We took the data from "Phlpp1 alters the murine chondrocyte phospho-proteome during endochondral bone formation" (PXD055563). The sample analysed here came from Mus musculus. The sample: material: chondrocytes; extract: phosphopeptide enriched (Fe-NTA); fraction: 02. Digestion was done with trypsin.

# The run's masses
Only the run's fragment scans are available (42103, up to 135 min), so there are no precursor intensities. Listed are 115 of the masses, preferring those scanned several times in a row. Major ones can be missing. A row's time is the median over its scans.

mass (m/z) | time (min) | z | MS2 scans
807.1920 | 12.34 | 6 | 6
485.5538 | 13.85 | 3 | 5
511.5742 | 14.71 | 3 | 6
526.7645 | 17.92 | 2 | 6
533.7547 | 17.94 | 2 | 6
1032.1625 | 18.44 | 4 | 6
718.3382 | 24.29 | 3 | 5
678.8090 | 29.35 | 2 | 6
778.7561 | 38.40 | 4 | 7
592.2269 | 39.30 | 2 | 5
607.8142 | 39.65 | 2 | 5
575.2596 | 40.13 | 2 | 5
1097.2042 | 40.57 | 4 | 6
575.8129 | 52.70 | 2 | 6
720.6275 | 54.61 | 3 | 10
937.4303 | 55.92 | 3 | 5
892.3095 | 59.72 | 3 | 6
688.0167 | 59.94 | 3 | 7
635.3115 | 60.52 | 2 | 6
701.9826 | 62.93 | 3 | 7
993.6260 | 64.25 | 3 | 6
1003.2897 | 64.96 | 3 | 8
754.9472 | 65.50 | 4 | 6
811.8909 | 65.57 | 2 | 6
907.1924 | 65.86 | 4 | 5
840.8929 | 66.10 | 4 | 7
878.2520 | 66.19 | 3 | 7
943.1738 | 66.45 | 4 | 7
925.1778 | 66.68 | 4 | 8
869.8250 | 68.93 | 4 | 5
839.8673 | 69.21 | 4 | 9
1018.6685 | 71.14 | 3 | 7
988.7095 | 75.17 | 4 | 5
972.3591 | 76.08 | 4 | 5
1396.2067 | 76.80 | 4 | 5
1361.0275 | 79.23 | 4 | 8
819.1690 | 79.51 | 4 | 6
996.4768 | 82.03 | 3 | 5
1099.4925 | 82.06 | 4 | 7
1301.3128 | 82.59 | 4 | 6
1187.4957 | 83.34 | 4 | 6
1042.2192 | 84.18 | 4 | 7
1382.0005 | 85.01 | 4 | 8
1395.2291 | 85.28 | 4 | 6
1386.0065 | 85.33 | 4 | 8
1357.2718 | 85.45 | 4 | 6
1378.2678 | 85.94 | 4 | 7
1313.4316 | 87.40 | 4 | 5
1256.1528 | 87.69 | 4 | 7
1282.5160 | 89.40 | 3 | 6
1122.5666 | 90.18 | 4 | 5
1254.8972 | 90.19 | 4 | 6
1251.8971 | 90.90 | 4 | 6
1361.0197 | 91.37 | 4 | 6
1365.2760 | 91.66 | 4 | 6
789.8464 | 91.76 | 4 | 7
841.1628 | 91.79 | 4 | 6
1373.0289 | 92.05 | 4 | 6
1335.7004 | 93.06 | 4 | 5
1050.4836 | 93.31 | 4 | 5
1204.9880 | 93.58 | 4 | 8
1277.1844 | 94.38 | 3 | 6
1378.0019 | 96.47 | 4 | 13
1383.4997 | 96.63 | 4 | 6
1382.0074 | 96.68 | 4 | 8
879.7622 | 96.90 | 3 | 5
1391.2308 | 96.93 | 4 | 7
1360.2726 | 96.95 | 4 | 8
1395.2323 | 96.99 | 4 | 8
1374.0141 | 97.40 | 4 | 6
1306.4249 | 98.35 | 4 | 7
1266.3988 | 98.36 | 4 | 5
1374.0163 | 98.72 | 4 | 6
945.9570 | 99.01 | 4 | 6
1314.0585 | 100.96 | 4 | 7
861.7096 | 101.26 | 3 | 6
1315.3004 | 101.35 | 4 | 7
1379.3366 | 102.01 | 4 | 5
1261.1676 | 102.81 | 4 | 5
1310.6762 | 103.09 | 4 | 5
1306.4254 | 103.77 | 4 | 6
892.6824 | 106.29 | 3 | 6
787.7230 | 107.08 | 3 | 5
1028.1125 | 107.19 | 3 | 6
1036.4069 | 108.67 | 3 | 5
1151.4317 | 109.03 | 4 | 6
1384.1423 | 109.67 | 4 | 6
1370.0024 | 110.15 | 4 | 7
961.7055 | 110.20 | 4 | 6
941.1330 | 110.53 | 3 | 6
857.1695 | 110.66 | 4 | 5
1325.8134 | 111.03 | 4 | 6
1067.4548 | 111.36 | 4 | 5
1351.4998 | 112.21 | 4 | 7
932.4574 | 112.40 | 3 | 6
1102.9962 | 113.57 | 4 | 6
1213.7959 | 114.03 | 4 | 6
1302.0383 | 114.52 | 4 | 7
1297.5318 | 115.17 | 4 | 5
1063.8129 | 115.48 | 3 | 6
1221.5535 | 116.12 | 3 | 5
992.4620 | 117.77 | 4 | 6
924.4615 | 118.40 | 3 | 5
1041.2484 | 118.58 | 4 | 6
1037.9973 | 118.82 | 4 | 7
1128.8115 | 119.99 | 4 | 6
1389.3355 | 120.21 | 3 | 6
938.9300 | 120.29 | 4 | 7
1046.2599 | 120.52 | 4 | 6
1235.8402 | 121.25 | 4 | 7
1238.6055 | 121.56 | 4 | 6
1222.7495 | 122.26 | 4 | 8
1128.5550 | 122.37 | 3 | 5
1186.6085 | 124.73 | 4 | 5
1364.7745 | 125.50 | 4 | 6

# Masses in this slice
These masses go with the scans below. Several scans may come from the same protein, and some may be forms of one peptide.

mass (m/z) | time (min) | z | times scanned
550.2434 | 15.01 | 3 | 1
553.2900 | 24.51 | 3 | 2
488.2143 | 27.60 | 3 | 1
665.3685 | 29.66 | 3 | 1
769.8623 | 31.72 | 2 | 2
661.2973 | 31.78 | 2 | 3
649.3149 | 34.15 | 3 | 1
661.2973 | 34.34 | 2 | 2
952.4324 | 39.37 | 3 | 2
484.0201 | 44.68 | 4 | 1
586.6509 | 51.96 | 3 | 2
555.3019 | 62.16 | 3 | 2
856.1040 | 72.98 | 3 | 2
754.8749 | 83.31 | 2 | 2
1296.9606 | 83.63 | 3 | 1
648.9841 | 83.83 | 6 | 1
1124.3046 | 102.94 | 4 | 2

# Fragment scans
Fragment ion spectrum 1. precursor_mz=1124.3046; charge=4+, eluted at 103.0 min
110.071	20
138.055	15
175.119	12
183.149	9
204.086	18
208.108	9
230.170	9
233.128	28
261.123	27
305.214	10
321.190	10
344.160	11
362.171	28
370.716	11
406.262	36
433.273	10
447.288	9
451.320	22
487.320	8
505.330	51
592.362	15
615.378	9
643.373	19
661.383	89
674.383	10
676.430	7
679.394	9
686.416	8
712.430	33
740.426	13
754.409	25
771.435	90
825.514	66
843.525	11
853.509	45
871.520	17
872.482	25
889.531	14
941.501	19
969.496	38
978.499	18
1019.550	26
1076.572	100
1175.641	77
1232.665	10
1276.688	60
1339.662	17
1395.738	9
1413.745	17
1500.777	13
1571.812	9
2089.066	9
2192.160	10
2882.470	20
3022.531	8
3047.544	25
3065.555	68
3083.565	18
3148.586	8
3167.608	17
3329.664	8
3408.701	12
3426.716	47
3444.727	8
Sequence: [TMTpro]-TVSSPIPYT[Phospho]PSPSSSRPIS[Phospho]PGLSYASHTVGFTPPTSLTR
Confidence: very low
Could also be: [TMTpro]-TVSS[Phospho]PIPYT[Phospho]PSPSSSRPISPGLSYASHTVGFTPPTSLTR [very low]; [TMTpro]-TVSSPIPYT[Phospho]PS[Phospho]PSSSRPISPGLSYASHTVGFTPPTSLTR [very low]; [TMTpro]-TVSSPIPYT[Phospho]PSPS[Phospho]SSRPISPGLSYASHTVGFTPPTSLTR [very low]
Positional isomers that this scan does not fully resolve.
From: Coiled-coil domain-containing protein 6 (Ccdc6, D3YZP9), if the peptide is right
What each peak is, assuming the first: 110.071 is immonium H | 175.119 is y1 | 233.128 is internal-PY-CO | 261.123 is internal-PY | 305.214 is tag ion | 406.262 is b1 | 487.320 is b2-H2O | 505.330 is b2 | 592.362 is b3 | 661.383 is b4-H2O | 674.383 is y6 | 679.394 is b4 | 754.409 is y7-NH3 | 771.435 is y7 | 871.520 is b6-H2O | 872.482 is y8 | 889.531 is b6 | 1019.550 is y9 | 1076.572 is y10 | 1175.641 is y11 | 1276.688 is y12 | 1395.738 is y13-H2O | 1413.745 is y13 | 1500.777 is y14 | 1571.812 is y15 | 2089.066 is y20 | 2882.470 is y28-H3PO4

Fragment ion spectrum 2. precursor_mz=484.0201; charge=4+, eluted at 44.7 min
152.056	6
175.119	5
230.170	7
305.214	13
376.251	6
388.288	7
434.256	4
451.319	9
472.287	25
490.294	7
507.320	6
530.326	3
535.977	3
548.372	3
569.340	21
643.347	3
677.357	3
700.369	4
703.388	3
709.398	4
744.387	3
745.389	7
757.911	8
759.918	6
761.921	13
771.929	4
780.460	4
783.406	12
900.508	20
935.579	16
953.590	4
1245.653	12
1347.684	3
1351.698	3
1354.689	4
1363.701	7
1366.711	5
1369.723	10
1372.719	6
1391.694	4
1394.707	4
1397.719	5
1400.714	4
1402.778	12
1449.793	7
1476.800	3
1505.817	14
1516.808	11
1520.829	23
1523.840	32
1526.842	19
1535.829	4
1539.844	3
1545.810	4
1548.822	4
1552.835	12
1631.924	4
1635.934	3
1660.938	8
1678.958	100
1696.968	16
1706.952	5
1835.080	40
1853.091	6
Sequence: unknown

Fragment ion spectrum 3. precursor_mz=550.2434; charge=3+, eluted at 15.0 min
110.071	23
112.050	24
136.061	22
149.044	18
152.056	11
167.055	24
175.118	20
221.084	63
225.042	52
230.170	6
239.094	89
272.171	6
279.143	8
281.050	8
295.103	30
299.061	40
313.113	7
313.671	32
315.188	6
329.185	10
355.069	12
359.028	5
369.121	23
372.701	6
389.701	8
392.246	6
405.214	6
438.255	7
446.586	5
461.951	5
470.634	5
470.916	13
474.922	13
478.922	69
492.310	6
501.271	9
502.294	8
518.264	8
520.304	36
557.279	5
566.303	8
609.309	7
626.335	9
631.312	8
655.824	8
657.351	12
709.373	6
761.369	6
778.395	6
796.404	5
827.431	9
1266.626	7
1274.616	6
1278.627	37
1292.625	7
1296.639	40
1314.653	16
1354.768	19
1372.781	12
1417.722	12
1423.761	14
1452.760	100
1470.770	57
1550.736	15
Sequence: [TMTpro]-SQHST[Phospho]PS[Phospho]RER
Confidence: moderate
Could also be: [TMTpro]-SQHS[Phospho]TPS[Phospho]RER [very low]
Positional isomers that this scan does not fully resolve.
From: Mitogen-activated protein kinase kinase kinase 20 (Map3k20, Q9ESL4)
What each peak is, assuming the first: 110.071 is immonium H | 175.118 is y1 | 313.671 is y5-H3PO4(2+) | 329.185 is b3(2+) | 372.701 is b4(2+) | 392.246 is b1 | 492.310 is a2 | 502.294 is b2-H2O | 520.304 is b2 | 626.335 is y5-H3PO4 | 827.431 is b5-H3PO4

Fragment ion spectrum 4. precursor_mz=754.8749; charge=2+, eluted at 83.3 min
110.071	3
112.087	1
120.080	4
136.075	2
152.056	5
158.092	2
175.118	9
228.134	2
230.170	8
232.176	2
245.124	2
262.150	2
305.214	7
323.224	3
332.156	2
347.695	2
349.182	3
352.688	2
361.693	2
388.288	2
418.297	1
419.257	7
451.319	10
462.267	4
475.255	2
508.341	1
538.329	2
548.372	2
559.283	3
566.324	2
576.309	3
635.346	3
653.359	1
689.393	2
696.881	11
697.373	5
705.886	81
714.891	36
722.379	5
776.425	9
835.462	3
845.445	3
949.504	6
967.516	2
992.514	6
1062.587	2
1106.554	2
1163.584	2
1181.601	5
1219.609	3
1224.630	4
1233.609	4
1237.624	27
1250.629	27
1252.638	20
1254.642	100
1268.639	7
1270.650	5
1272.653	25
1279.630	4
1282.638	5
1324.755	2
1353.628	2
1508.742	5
Sequence: [TMTpro]-NFS[Phospho]SLNLSSR
Confidence: moderate
Could also be: [TMTpro]-NFSS[Phospho]LNLSSR [very low]
Positional isomers that this scan does not fully resolve.
From: Mitogen-activated protein kinase kinase kinase 20 (Map3k20, Q9ESL4)
What each peak is, assuming the first: 112.087 is immonium R-NH3 | 120.080 is immonium F | 158.092 is y1-NH3 | 175.118 is y1 | 245.124 is y2-NH3 | 262.150 is y2 | 305.214 is tag ion | 332.156 is y3-NH3 | 349.182 is y3 | 419.257 is b1 | 462.267 is y4 | 538.329 is a2 | 559.283 is y5-NH3 | 566.324 is b2 | 576.309 is y5 | 635.346 is b3-H3PO4 | 689.393 is y6 | 705.886 is p-H3PO4(2+) | 722.379 is b4-H3PO4 | 776.425 is y7 | 835.462 is b5-H3PO4 | 845.445 is y8-H3PO4 | 949.504 is b6-H3PO4 | 992.514 is y9-H3PO4 | 1062.587 is b7-H3PO4 | 1508.742 is p

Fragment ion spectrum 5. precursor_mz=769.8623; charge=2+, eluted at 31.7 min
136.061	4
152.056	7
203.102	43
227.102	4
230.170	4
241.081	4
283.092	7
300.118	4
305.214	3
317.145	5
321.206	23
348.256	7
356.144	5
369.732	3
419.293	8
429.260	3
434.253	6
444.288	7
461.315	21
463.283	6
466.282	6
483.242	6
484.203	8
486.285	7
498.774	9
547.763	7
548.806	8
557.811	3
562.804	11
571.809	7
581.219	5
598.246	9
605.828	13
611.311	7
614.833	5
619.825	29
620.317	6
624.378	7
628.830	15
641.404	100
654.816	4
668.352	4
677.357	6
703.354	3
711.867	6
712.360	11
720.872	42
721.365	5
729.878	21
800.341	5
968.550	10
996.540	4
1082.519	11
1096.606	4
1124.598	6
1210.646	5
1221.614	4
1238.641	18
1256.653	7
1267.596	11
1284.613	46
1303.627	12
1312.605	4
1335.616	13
Sequence: [TMTpro]-RPT[Phospho]PEEQNPS
Confidence: very high
From: Interleukin-17 receptor A (Il17ra, Q60943)
What each peak is: 203.102 is y2 | 227.102 is internal-PE | 300.118 is y3-NH3 | 305.214 is tag ion | 317.145 is y3 | 356.144 is internal-PEE | 434.253 is b5-H3PO4(2+) | 461.315 is b1 | 483.242 is b5(2+) | 484.203 is internal-PEEQ | 498.774 is b6-H3PO4(2+) | 547.763 is b6(2+) | 562.804 is b7-H3PO4(2+) | 598.246 is internal-PEEQN | 619.825 is b8-H3PO4(2+) | 641.404 is b3-H3PO4 | 668.352 is b9-H3PO4(2+) | 720.872 is p-H3PO4(2+) | 721.365 is b3-H2O | 800.341 is y7 | 996.540 is b6-H3PO4 | 1124.598 is b7-H3PO4 | 1238.641 is b8-H3PO4

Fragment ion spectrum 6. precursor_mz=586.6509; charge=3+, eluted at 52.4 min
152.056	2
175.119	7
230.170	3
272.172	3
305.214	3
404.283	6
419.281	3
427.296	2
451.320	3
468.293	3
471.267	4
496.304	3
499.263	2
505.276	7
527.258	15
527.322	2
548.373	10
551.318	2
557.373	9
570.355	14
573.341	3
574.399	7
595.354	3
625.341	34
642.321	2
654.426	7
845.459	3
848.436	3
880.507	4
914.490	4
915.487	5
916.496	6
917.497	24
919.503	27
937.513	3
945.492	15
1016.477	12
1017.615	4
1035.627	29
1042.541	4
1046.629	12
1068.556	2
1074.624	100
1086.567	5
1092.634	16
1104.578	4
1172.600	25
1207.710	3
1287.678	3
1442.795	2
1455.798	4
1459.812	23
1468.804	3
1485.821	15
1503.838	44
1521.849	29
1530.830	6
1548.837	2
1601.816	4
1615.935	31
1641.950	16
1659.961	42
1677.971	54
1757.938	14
Sequence: [TMTpro]-LRPPPTS[Phospho]PGPQAR
Confidence: moderate
Could also be: [TMTpro]-LRPPPT[Phospho]SPGPQAR [very low]
Positional isomers that this scan does not fully resolve.
From: TSC22 domain family protein 4 (Tsc22d4, Q9EQN3), if the peptide is right
What each peak is, assuming the first: 175.119 is y1 | 305.214 is tag ion | 471.267 is y4 | 557.373 is b2-NH3 | 574.399 is b2 | 595.354 is b9-H3PO4(2+) | 625.341 is y6 | 654.426 is b3-NH3 | 1035.627 is b7-H3PO4 | 1086.567 is y11-H3PO4 | 1287.678 is b9 | 1757.938 is p

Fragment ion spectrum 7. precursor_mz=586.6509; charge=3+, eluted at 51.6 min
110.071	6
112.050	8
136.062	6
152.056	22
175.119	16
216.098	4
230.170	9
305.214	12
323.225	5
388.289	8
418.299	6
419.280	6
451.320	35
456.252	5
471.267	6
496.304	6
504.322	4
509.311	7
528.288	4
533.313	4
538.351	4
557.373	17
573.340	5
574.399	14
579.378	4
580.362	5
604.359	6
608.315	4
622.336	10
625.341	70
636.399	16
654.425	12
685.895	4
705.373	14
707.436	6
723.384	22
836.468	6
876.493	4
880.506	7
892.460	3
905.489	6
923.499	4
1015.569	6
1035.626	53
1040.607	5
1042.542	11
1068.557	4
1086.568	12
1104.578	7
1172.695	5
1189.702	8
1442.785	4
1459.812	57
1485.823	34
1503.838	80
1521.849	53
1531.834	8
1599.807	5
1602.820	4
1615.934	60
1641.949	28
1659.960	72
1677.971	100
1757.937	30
Sequence: [TMTpro]-LRPPPTS[Phospho]PGPQAR
Confidence: high
Could also be: [TMTpro]-LRPPPT[Phospho]SPGPQAR [very low]
Positional isomers that this scan does not fully resolve.
From: TSC22 domain family protein 4 (Tsc22d4, Q9EQN3)
What each peak is, assuming the first: 175.119 is y1 | 305.214 is tag ion | 418.299 is b1 | 471.267 is y4 | 528.288 is y5 | 557.373 is b2-NH3 | 574.399 is b2 | 608.315 is y6-NH3 | 625.341 is y6 | 654.425 is b3-NH3 | 892.460 is y9-H3PO4 | 1035.626 is b7-H3PO4 | 1086.568 is y11-H3PO4 | 1189.702 is b9-H3PO4 | 1757.937 is p

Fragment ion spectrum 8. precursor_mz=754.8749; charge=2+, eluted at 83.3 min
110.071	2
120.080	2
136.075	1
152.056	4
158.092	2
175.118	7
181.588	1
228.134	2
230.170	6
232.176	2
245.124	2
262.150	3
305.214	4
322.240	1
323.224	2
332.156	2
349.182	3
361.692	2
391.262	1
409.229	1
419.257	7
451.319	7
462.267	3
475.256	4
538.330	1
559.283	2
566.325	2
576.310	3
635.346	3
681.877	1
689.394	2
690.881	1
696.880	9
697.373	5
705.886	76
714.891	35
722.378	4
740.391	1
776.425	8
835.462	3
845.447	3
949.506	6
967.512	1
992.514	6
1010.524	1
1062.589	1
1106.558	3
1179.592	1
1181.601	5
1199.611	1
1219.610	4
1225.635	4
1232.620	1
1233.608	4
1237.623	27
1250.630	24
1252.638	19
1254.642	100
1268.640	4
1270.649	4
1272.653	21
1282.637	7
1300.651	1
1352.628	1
Sequence: [TMTpro]-NFS[Phospho]SLNLSSR
Confidence: very high
From: Mitogen-activated protein kinase kinase kinase 20 (Map3k20, Q9ESL4)
What each peak is: 120.080 is immonium F | 158.092 is y1-NH3 | 175.118 is y1 | 245.124 is y2-NH3 | 262.150 is y2 | 305.214 is tag ion | 332.156 is y3-NH3 | 349.182 is y3 | 391.262 is a1 | 419.257 is b1 | 462.267 is y4 | 538.330 is a2 | 559.283 is y5-NH3 | 566.325 is b2 | 576.310 is y5 | 635.346 is b3-H3PO4 | 689.394 is y6 | 705.886 is p-H3PO4(2+) | 722.378 is b4-H3PO4 | 776.425 is y7 | 835.462 is b5-H3PO4 | 845.447 is y8-H3PO4 | 949.506 is b6-H3PO4 | 992.514 is y9-H3PO4 | 1062.589 is b7-H3PO4

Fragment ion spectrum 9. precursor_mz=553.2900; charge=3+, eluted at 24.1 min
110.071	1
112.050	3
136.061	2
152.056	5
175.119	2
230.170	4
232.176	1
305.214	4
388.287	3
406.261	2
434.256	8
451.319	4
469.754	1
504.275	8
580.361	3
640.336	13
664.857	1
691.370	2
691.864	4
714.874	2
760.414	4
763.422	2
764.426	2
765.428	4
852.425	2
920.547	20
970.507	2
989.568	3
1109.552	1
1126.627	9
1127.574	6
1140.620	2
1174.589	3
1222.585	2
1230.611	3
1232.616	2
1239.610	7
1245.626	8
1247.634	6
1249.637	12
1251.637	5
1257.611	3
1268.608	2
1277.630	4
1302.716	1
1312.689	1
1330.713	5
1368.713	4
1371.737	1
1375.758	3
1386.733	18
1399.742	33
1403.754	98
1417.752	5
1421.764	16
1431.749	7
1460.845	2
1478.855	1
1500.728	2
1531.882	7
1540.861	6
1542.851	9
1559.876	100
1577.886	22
Sequence: [TMTpro]-EHS[Phospho]PSREK[TMTpro]
Confidence: high
From: Pre-mRNA-splicing factor 38B (Prpf38b, Q80SY5)
What each peak is: 110.071 is immonium H | 305.214 is tag ion | 406.261 is a1 | 434.256 is b1 | 451.319 is y1 | 580.361 is y2 | 640.336 is b3-H3PO4 | 920.547 is y5 | 989.568 is y6-H3PO4 | 1109.552 is b7-H3PO4 | 1126.627 is y7-H3PO4

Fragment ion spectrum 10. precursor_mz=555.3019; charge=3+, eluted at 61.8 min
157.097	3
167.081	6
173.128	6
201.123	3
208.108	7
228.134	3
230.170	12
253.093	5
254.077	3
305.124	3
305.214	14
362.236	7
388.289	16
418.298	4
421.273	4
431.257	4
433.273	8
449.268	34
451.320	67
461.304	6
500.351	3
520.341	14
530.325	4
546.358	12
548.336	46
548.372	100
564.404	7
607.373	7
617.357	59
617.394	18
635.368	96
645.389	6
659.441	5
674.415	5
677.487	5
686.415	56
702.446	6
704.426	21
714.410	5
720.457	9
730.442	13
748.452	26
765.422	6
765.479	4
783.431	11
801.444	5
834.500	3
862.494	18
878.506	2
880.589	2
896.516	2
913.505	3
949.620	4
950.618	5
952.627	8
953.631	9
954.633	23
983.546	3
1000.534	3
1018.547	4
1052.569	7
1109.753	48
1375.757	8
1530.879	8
Sequence: [TMTpro]-GSVSLNSS[Phospho]PK[TMTpro]
Confidence: high
Could also be: [TMTpro]-GSVSLNS[Phospho]SPK[TMTpro] [very low]
Positional isomers that this scan does not fully resolve.
From: Mitogen-activated protein kinase kinase kinase 20 (Map3k20, Q9ESL4)
What each peak is, assuming the first: 173.128 is internal-SL-CO | 201.123 is internal-SL | 228.134 is internal-LN | 305.214 is tag ion | 362.236 is b1 | 421.273 is a2 | 431.257 is b2-H2O | 449.268 is b2 | 451.320 is y1 | 520.341 is a3 | 530.325 is b3-H2O | 548.336 is b3 | 548.372 is y2 | 607.373 is a4 | 617.357 is b4-H2O | 617.394 is y3-H3PO4 | 635.368 is b4 | 704.426 is y4-H3PO4 | 720.457 is a5 | 730.442 is b5-H2O | 748.452 is b5 | 834.500 is a6 | 862.494 is b6 | 1018.547 is b8-H3PO4

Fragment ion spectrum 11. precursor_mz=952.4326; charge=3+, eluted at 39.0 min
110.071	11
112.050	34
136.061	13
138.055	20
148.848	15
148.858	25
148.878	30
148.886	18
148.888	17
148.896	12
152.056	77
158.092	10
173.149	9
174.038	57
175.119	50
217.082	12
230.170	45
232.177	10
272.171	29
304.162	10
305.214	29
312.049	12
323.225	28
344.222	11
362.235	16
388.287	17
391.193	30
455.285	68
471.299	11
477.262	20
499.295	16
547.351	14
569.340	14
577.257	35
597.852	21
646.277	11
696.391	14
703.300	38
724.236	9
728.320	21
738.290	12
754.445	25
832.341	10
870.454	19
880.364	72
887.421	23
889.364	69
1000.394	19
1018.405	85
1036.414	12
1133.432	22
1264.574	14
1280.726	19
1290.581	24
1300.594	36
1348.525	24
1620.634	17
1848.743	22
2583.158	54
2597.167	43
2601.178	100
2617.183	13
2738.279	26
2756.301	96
Sequence: [TMTpro]-K[TMTpro]GDVEGSQSQDEGEGS[Phospho]GESER
Confidence: very high
From: Structural maintenance of chromosomes protein 3 (Smc3, Q9CW03)
What each peak is: 158.092 is y1-NH3 | 175.119 is y1 | 304.162 is y2 | 305.214 is tag ion | 391.193 is y3 | 455.285 is b3(2+) | 569.340 is b5(2+) | 577.257 is y5 | 597.852 is b6(2+) | 646.277 is y6-H3PO4 | 696.391 is b8-H2O(2+) | 703.300 is y7-H3PO4 | 832.341 is y8-H3PO4 | 870.454 is b11(2+) | 889.364 is y9-H3PO4 | 1018.405 is y10-H3PO4 | 1133.432 is y11-H3PO4 | 1348.525 is y13-H3PO4 | 1620.634 is y16-H3PO4 | 1848.743 is y18-H3PO4

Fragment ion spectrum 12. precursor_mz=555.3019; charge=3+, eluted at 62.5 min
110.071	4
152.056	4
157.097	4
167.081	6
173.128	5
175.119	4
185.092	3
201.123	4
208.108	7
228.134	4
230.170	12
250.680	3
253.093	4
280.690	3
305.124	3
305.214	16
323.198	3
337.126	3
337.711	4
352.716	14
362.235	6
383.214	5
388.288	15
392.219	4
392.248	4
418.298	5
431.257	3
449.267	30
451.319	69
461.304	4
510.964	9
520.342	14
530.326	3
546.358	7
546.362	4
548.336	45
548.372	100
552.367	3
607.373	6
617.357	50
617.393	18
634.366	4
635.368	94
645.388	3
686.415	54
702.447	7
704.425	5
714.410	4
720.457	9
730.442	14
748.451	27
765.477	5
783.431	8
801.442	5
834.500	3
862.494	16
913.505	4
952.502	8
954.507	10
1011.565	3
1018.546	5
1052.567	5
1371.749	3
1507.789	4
The same precursor as scan 10. Shared peaks include scan 10's b1, b2, b3, b4, b5, b6, y1 and y2.
Sequence: [TMTpro]-GSVSLNSS[Phospho]PK[TMTpro]
Confidence: high
From: Mitogen-activated protein kinase kinase kinase 20 (Map3k20, Q9ESL4)
What each peak is: 173.128 is internal-SL-CO | 201.123 is internal-SL | 228.134 is internal-LN | 305.214 is tag ion | 352.716 is y4-H3PO4(2+) | 362.235 is b1 | 431.257 is b2-H2O | 449.267 is b2 | 451.319 is y1 | 520.342 is a3 | 530.326 is b3-H2O | 548.336 is b3 | 548.372 is y2 | 607.373 is a4 | 617.357 is b4-H2O | 617.393 is y3-H3PO4 | 635.368 is b4 | 704.425 is y4-H3PO4 | 720.457 is a5 | 730.442 is b5-H2O | 748.451 is b5 | 834.500 is a6 | 862.494 is b6 | 1018.546 is b8-H3PO4

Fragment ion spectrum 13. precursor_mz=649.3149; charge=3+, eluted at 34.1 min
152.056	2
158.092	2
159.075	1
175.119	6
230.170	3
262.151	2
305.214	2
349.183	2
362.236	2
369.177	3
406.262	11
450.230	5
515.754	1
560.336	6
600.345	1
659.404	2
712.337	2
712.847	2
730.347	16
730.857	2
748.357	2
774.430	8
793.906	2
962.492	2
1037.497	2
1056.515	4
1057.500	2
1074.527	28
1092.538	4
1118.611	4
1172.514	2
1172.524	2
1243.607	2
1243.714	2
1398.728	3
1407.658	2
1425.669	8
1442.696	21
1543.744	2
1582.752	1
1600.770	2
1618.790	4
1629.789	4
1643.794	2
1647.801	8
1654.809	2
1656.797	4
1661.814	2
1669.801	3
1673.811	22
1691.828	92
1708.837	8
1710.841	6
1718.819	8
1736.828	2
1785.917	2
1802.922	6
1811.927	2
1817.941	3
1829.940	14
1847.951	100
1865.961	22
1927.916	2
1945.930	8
Sequence: [TMTpro]-TPGVDSTRPNS[Phospho]TSSR
Confidence: high
From: Autism susceptibility gene 2 protein homolog (Auts2, A0A087WPF7)
What each peak is: 158.092 is y1-NH3 | 175.119 is y1 | 262.151 is y2 | 305.214 is tag ion | 349.183 is y3 | 369.177 is internal-PGVD | 406.262 is b1 | 450.230 is y4 | 560.336 is b3 | 659.404 is b4 | 730.347 is y7-H3PO4 | 774.430 is b5 | 793.906 is b13-H3PO4(2+) | 1074.527 is y10-H3PO4 | 1118.611 is b8 | 1172.514 is y10 | 1398.728 is b11-H3PO4 | 1442.696 is y14-H3PO4 | 1945.930 is p

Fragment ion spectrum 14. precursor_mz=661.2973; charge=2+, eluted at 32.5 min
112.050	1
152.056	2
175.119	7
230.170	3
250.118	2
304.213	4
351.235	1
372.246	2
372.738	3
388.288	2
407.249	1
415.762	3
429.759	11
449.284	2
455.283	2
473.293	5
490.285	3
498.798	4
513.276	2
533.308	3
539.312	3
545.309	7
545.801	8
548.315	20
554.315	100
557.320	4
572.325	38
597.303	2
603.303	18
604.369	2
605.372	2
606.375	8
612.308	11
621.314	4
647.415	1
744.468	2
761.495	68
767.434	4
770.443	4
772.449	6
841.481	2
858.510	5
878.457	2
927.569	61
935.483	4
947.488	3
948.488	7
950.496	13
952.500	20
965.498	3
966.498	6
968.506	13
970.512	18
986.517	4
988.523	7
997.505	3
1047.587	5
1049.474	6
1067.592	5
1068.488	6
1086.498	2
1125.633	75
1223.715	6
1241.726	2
Sequence: [Acetyl]-SS[Phospho]PS[Phospho]PGK[TMTpro]R
Confidence: moderate
Could also be: [Acetyl]-S[Phospho]SPS[Phospho]PGK[TMTpro]R [very low]
Positional isomers that this scan does not fully resolve.
From: Ubiquitin-conjugating enzyme E2 H (Ube2h, P62257)
What each peak is, assuming the first: 175.119 is y1 | 372.738 is y4-NH3(2+) | 415.762 is y5-H3PO4(2+) | 513.276 is y6(2+) | 612.308 is p-H3PO4(2+) | 647.415 is y3-NH3 | 744.468 is y4-NH3 | 761.495 is y4 | 927.569 is y6-H3PO4

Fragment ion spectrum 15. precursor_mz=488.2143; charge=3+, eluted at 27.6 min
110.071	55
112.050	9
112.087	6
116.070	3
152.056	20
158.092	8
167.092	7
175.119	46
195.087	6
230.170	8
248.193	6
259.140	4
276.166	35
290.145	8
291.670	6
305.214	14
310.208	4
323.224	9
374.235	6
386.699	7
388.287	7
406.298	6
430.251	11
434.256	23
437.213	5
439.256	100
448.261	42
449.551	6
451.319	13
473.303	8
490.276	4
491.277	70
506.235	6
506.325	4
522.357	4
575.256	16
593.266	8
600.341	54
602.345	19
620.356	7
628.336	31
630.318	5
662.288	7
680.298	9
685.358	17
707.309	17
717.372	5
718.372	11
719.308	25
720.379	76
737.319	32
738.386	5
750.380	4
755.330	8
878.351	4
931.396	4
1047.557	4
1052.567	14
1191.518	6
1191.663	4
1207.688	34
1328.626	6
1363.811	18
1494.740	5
Sequence: [TMTpro]-EGHGSSS[Phospho]FDR
Confidence: moderate
Could also be: [TMTpro]-EGHGSS[Phospho]SFDR [very low]
Positional isomers that this scan does not fully resolve.
From: Pre-mRNA-splicing factor 38B (Prpf38b, Q80SY5)
What each peak is, assuming the first: 110.071 is immonium H | 112.087 is immonium R-NH3 | 158.092 is y1-NH3 | 175.119 is y1 | 290.145 is y2 | 305.214 is tag ion | 386.699 is b5(2+) | 434.256 is b1 | 437.213 is y3 | 491.277 is b2 | 506.235 is y4-H3PO4 | 593.266 is y5-H3PO4 | 600.341 is a3 | 628.336 is b3 | 680.298 is y6-H3PO4 | 685.358 is b4 | 737.319 is y7-H3PO4 | 931.396 is y9-H3PO4

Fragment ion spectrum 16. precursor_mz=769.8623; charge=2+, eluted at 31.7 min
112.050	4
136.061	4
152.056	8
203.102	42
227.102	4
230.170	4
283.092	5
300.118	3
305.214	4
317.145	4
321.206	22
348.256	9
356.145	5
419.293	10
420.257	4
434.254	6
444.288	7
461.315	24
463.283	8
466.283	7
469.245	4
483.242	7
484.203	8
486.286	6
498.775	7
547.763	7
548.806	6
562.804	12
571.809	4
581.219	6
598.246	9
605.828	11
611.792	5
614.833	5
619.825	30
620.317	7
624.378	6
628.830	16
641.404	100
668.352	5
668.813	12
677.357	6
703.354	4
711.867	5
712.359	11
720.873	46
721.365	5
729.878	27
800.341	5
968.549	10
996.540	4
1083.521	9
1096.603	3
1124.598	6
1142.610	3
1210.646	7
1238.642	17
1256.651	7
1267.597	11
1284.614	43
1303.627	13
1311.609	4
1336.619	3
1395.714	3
Same precursor as scan 5 and at about the same time. Recurring here: scan 5's b1, b5(2+), b6(2+), y2, y3 and y7.
Sequence: [TMTpro]-RPT[Phospho]PEEQNPS
Confidence: very high
From: Interleukin-17 receptor A (Il17ra, Q60943)
What each peak is: 203.102 is y2 | 227.102 is internal-PE | 300.118 is y3-NH3 | 305.214 is tag ion | 317.145 is y3 | 356.145 is internal-PEE | 434.254 is b5-H3PO4(2+) | 461.315 is b1 | 483.242 is b5(2+) | 484.203 is internal-PEEQ | 498.775 is b6-H3PO4(2+) | 547.763 is b6(2+) | 562.804 is b7-H3PO4(2+) | 598.246 is internal-PEEQN | 611.792 is b7(2+) | 619.825 is b8-H3PO4(2+) | 641.404 is b3-H3PO4 | 668.352 is b9-H3PO4(2+) | 668.813 is b8(2+) | 720.873 is p-H3PO4(2+) | 721.365 is b3-H2O | 800.341 is y7 | 996.540 is b6-H3PO4 | 1124.598 is b7-H3PO4 | 1238.642 is b8-H3PO4 | 1336.619 is b8

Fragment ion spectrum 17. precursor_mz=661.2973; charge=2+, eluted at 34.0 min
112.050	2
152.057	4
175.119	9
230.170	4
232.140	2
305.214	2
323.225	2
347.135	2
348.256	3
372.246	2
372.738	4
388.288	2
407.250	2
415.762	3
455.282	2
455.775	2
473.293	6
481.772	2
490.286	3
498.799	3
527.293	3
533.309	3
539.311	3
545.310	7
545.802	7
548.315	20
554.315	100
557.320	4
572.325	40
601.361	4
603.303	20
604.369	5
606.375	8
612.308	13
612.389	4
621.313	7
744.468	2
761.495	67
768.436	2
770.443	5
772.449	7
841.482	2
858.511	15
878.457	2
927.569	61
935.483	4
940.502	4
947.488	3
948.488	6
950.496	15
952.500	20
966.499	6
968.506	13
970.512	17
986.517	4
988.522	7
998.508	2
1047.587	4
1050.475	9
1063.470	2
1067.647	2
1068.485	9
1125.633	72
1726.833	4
Sequence: [Acetyl]-SS[Phospho]PS[Phospho]PGK[TMTpro]R
Confidence: low
Could also be: [Acetyl]-S[Phospho]SPS[Phospho]PGK[TMTpro]R [very low]; [Acetyl]-S[Phospho]S[Phospho]PSPGK[TMTpro]R [very low]
Positional isomers that this scan does not fully resolve.
From: Ubiquitin-conjugating enzyme E2 H (Ube2h, P62257)
What each peak is, assuming the first: 175.119 is y1 | 305.214 is tag ion | 372.738 is y4-NH3(2+) | 415.762 is y5-H3PO4(2+) | 612.308 is p-H3PO4(2+) | 744.468 is y4-NH3 | 761.495 is y4 | 927.569 is y6-H3PO4

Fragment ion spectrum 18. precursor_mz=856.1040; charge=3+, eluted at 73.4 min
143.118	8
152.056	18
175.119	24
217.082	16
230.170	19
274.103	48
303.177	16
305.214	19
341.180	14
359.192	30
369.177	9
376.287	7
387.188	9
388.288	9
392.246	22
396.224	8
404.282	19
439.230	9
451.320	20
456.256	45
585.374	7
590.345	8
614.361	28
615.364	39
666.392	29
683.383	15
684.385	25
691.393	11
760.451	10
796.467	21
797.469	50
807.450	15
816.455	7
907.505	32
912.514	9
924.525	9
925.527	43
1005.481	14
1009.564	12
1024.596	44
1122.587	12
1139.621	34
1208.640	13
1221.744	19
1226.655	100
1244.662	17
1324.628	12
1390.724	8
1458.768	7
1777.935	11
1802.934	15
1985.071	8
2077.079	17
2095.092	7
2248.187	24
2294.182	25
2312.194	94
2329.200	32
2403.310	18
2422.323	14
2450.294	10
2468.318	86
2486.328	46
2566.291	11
Sequence: [TMTpro]-SPTTPSVFSPSGNRT[Phospho]PIPPSR
Confidence: low
Could also be: [TMTpro]-SPTTPSVFSPS[Phospho]GNRTPIPPSR [very low]; [TMTpro]-SPTTPS[Phospho]VFSPSGNRTPIPPSR [very low]
Positional isomers that this scan does not fully resolve.
From: Negative elongation factor A (Nelfa, Q8BG30), if the peptide is right
What each peak is, assuming the first: 175.119 is y1 | 305.214 is tag ion | 392.246 is b1 | 439.230 is y4-NH3 | 456.256 is y4 | 590.345 is b3 | 666.392 is y6 | 691.393 is b4 | 1208.640 is b9 | 1777.935 is y17-H3PO4 | 1802.934 is b15-H3PO4 | 2077.079 is y20-H3PO4 | 2566.291 is p

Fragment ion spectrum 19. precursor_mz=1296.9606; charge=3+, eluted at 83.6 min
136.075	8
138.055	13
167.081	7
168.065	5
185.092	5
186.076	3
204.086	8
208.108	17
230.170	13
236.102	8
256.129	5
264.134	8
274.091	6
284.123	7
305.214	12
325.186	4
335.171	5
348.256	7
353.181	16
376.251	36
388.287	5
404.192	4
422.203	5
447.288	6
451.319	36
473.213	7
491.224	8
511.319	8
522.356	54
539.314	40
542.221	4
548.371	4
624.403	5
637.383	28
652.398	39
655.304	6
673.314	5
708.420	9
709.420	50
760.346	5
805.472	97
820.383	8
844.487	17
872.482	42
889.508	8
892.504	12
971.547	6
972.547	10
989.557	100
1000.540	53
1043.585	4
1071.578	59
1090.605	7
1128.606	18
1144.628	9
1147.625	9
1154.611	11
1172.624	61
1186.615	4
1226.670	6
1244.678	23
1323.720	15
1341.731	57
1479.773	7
Sequence: [TMTpro]-AYLGYQATPSGSSGSLSTSSSSS[Phospho]PPGTPSPADAK[TMTpro]
Confidence: very low
Could also be: [TMTpro]-AYLGYQATPS[Phospho]GSSGSLSTSSSSSPPGTPSPADAK[TMTpro] [very low]; [TMTpro]-AYLGYQATPSGS[Phospho]SGSLSTSSSSSPPGTPSPADAK[TMTpro] [very low]; [TMTpro]-AYLGYQATPSGSS[Phospho]GSLSTSSSSSPPGTPSPADAK[TMTpro] [very low]
Positional isomers that this scan does not fully resolve.
From: CCAAT/enhancer-binding protein beta (Cebpb, P28033), if the peptide is right
What each peak is, assuming the first: 136.075 is immonium Y | 167.081 is internal-PS-H2O | 185.092 is internal-PS | 256.129 is internal-PGT | 284.123 is internal-PAD | 305.214 is tag ion | 348.256 is a1 | 353.181 is internal-PPGT | 376.251 is b1 | 451.319 is y1 | 511.319 is a2 | 522.356 is y2 | 539.314 is b2 | 624.403 is a3 | 637.383 is y3 | 652.398 is b3 | 708.420 is y4 | 709.420 is b4 | 805.472 is y5 | 844.487 is a5 | 872.482 is b5 | 892.504 is y6 | 971.547 is y7-H2O | 972.547 is a6 | 989.557 is y7 | 1000.540 is b6 | 1043.585 is a7 | 1071.578 is b7 | 1090.605 is y8 | 1144.628 is a8 | 1147.625 is y9 | 1154.611 is b8-H2O | 1172.624 is b8 | 1226.670 is y10-H2O | 1244.678 is y10 | 1323.720 is y11-H2O | 1341.731 is y11

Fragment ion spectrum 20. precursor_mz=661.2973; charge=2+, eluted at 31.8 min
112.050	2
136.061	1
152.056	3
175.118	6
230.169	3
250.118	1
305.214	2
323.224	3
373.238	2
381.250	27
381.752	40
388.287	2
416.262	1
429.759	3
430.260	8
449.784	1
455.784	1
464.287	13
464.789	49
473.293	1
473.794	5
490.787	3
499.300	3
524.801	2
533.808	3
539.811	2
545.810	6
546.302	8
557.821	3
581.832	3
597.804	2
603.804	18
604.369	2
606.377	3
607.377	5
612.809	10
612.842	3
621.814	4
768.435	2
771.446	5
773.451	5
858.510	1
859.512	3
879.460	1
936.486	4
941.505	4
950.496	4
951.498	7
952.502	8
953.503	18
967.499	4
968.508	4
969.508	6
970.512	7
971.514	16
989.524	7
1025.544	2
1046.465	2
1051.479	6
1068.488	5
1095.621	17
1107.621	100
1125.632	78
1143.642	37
Sequence: [Acetyl]-SS[Phospho]PS[Phospho]PGK[TMTpro]R
Confidence: low
Could also be: [Acetyl]-S[Phospho]SPS[Phospho]PGK[TMTpro]R [very low]
Positional isomers that this scan does not fully resolve.
From: Ubiquitin-conjugating enzyme E2 H (Ube2h, P62257)
What each peak is, assuming the first: 175.118 is y1 | 305.214 is tag ion | 381.250 is y4(2+) | 464.287 is y6-H3PO4(2+) | 1025.544 is y6

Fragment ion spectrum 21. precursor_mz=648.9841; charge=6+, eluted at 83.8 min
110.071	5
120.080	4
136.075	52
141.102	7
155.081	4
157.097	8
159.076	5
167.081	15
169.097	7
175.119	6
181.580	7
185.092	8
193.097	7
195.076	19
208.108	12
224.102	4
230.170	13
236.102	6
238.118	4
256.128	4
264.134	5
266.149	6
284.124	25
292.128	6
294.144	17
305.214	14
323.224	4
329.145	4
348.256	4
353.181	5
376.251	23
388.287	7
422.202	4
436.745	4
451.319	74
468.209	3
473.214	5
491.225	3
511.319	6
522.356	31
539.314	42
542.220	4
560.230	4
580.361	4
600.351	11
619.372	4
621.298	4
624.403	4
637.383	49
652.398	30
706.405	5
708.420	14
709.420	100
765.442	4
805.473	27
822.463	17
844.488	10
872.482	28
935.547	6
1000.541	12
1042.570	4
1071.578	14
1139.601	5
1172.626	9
Sequence: [TMTpro]-AYLGYQATPSGSSGSLSTSSSSSPPGT[Phospho]PSPADAK[TMTpro]
Confidence: very low
Could also be: [TMTpro]-AYLGYQATPSGSSGSLSTSSSSSPPGTPS[Phospho]PADAK[TMTpro] [very low]; [TMTpro]-AYLGYQATPSGSSGSLSTSSSSS[Phospho]PPGTPSPADAK[TMTpro] [very low]
Positional isomers that this scan does not fully resolve.
From: CCAAT/enhancer-binding protein beta (Cebpb, P28033), if the peptide is right
What each peak is, assuming the first: 136.075 is immonium Y | 141.102 is internal-PA-CO | 155.081 is internal-PG | 157.097 is internal-PS-CO | 167.081 is internal-PS-H2O | 169.097 is internal-PA | 185.092 is internal-PS | 238.118 is internal-SPA-H2O | 256.128 is internal-SPA | 264.134 is internal-YQ-CO | 284.124 is internal-PAD | 292.128 is internal-YQ | 305.214 is tag ion | 329.145 is internal-PSGS | 348.256 is a1 | 353.181 is internal-PSPA | 376.251 is b1 | 451.319 is y1 | 468.209 is internal-PSPAD | 511.319 is a2 | 522.356 is y2 | 539.314 is b2 | 619.372 is y3-H2O | 624.403 is a3 | 637.383 is y3 | 652.398 is b3 | 708.420 is y4 | 709.420 is b4 | 805.473 is y5 | 844.488 is a5 | 872.482 is b5 | 1000.541 is b6 | 1071.578 is b7 | 1172.626 is b8

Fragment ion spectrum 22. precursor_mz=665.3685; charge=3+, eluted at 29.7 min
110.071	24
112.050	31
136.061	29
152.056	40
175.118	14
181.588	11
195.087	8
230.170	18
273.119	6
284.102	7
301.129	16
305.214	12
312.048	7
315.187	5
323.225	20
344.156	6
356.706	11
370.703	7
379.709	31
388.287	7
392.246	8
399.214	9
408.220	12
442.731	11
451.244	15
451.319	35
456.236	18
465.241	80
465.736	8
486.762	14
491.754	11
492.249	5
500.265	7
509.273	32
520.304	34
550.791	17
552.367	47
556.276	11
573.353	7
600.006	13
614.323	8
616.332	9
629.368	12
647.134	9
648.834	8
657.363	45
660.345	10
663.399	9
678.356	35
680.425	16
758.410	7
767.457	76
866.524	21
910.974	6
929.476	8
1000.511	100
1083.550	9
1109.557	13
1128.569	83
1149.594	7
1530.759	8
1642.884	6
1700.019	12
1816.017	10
Sequence: [TMTpro]-SQHTGNAQVSQTK[TMTpro]
Confidence: very high
From: ATP-dependent RNA helicase DDX1 (Ddx1, Q91VR5)
What each peak is: 110.071 is immonium H | 273.119 is internal-TGN | 305.214 is tag ion | 344.156 is internal-TGNA | 370.703 is b4-H2O(2+) | 379.709 is b4(2+) | 392.246 is b1 | 399.214 is b5-H2O(2+) | 408.220 is b5(2+) | 451.319 is y1 | 456.236 is b6-H2O(2+) | 465.241 is b6(2+) | 491.754 is b7-H2O(2+) | 492.249 is b7-NH3(2+) | 520.304 is b2 | 552.367 is y2 | 556.276 is b8-NH3(2+) | 614.323 is b9(2+) | 629.368 is a3 | 648.834 is b10-H2O(2+) | 657.363 is b3 | 663.399 is y3-NH3 | 680.425 is y3 | 758.410 is b4 | 767.457 is y4 | 866.524 is y5 | 929.476 is b6 | 1000.511 is b7 | 1128.569 is b8

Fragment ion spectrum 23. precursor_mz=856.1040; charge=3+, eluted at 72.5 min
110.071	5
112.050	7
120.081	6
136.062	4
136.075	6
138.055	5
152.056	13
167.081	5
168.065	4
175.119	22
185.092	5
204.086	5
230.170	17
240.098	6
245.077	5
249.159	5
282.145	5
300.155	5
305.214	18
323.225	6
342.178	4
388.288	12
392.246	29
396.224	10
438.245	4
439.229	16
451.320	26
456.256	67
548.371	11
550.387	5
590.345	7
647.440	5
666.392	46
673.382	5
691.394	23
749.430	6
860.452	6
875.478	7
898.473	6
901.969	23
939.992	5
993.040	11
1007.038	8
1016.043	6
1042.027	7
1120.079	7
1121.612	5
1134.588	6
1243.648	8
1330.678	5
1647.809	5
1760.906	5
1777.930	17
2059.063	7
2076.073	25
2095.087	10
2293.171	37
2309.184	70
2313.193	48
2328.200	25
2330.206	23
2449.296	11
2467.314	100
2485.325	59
Sequence: [TMTpro]-SPTTPSVFSPSGNRT[Phospho]PIPPSR
Confidence: high
From: Negative elongation factor A (Nelfa, Q8BG30)
What each peak is: 120.081 is immonium F | 175.119 is y1 | 282.145 is internal-PPS | 300.155 is internal-PTT | 305.214 is tag ion | 342.178 is y3-NH3 | 392.246 is b1 | 438.245 is y4-H2O | 439.229 is y4-NH3 | 456.256 is y4 | 590.345 is b3 | 666.392 is y6 | 673.382 is b4-H2O | 691.394 is b4 | 749.430 is y7-H3PO4 | 860.452 is b14(2+) | 875.478 is b6 | 901.969 is b15-H3PO4(2+) | 939.992 is y18-H3PO4(2+) | 1007.038 is b17-H3PO4(2+) | 1121.612 is b8 | 1777.930 is y17-H3PO4

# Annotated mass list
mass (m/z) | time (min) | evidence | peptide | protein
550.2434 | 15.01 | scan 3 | [TMTpro]-SQHST[Phospho]PS[Phospho]RER (site uncertain) | Map3k20
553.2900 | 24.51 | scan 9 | [TMTpro]-EHS[Phospho]PSREK[TMTpro] | Prpf38b
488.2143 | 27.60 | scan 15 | [TMTpro]-EGHGSSS[Phospho]FDR (site uncertain) | Prpf38b
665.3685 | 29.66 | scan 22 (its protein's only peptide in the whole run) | [TMTpro]-SQHTGNAQVSQTK[TMTpro] | Ddx1 (rests on one peptide)
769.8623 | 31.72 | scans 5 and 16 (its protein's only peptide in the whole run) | [TMTpro]-RPT[Phospho]PEEQNPS | Il17ra (rests on one peptide)
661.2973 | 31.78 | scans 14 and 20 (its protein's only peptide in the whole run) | [Acetyl]-SS[Phospho]PS[Phospho]PGK[TMTpro]R (site uncertain) | Ube2h (rests on one peptide)
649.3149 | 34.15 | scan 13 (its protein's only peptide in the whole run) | [TMTpro]-TPGVDSTRPNS[Phospho]TSSR | Auts2 (rests on one peptide)
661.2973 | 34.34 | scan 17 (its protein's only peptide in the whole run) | [Acetyl]-SS[Phospho]PS[Phospho]PGK[TMTpro]R (site uncertain) | Ube2h (rests on one peptide)
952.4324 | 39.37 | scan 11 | [TMTpro]-K[TMTpro]GDVEGSQSQDEGEGS[Phospho]GESER | Smc3
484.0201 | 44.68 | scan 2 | unknown | -
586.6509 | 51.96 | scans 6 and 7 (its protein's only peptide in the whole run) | [TMTpro]-LRPPPTS[Phospho]PGPQAR (site uncertain) | Tsc22d4 (rests on one peptide)
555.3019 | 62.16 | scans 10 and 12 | [TMTpro]-GSVSLNSS[Phospho]PK[TMTpro] | Map3k20
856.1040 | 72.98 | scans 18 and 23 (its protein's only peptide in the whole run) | [TMTpro]-SPTTPSVFSPSGNRT[Phospho]PIPPSR | Nelfa (rests on one peptide)
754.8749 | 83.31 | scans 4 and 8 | [TMTpro]-NFS[Phospho]SLNLSSR | Map3k20
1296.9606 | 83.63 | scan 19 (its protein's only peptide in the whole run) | [TMTpro]-AYLGYQATPSGSSGSLSTSSSSS[Phospho]PPGTPSPADAK[TMTpro] (only a guess) | Cebpb, if the peptide is right (rests on one peptide)
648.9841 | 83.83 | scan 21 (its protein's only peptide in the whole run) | [TMTpro]-AYLGYQATPSGSSGSLSTSSSSSPPGT[Phospho]PSPADAK[TMTpro] (only a guess) | Cebpb, if the peptide is right (rests on one peptide)
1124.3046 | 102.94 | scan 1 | [TMTpro]-TVSSPIPYT[Phospho]PSPSSSRPIS[Phospho]PGLSYASHTVGFTPPTSLTR (only a guess) | Ccdc6, if the peptide is right

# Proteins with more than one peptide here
- Scans 3, 4, 8, 10 and 12: 3 peptides of Mitogen-activated protein kinase kinase kinase 20 (Map3k20, Q9ESL4). These scans cover residues 647-656, 684-693 and 700-709 of its 802 residues.
- Scans 9 and 15: 2 peptides of Pre-mRNA-splicing factor 38B (Prpf38b, Q80SY5). These scans cover residues 285-294 and 485-492 of its 542 residues.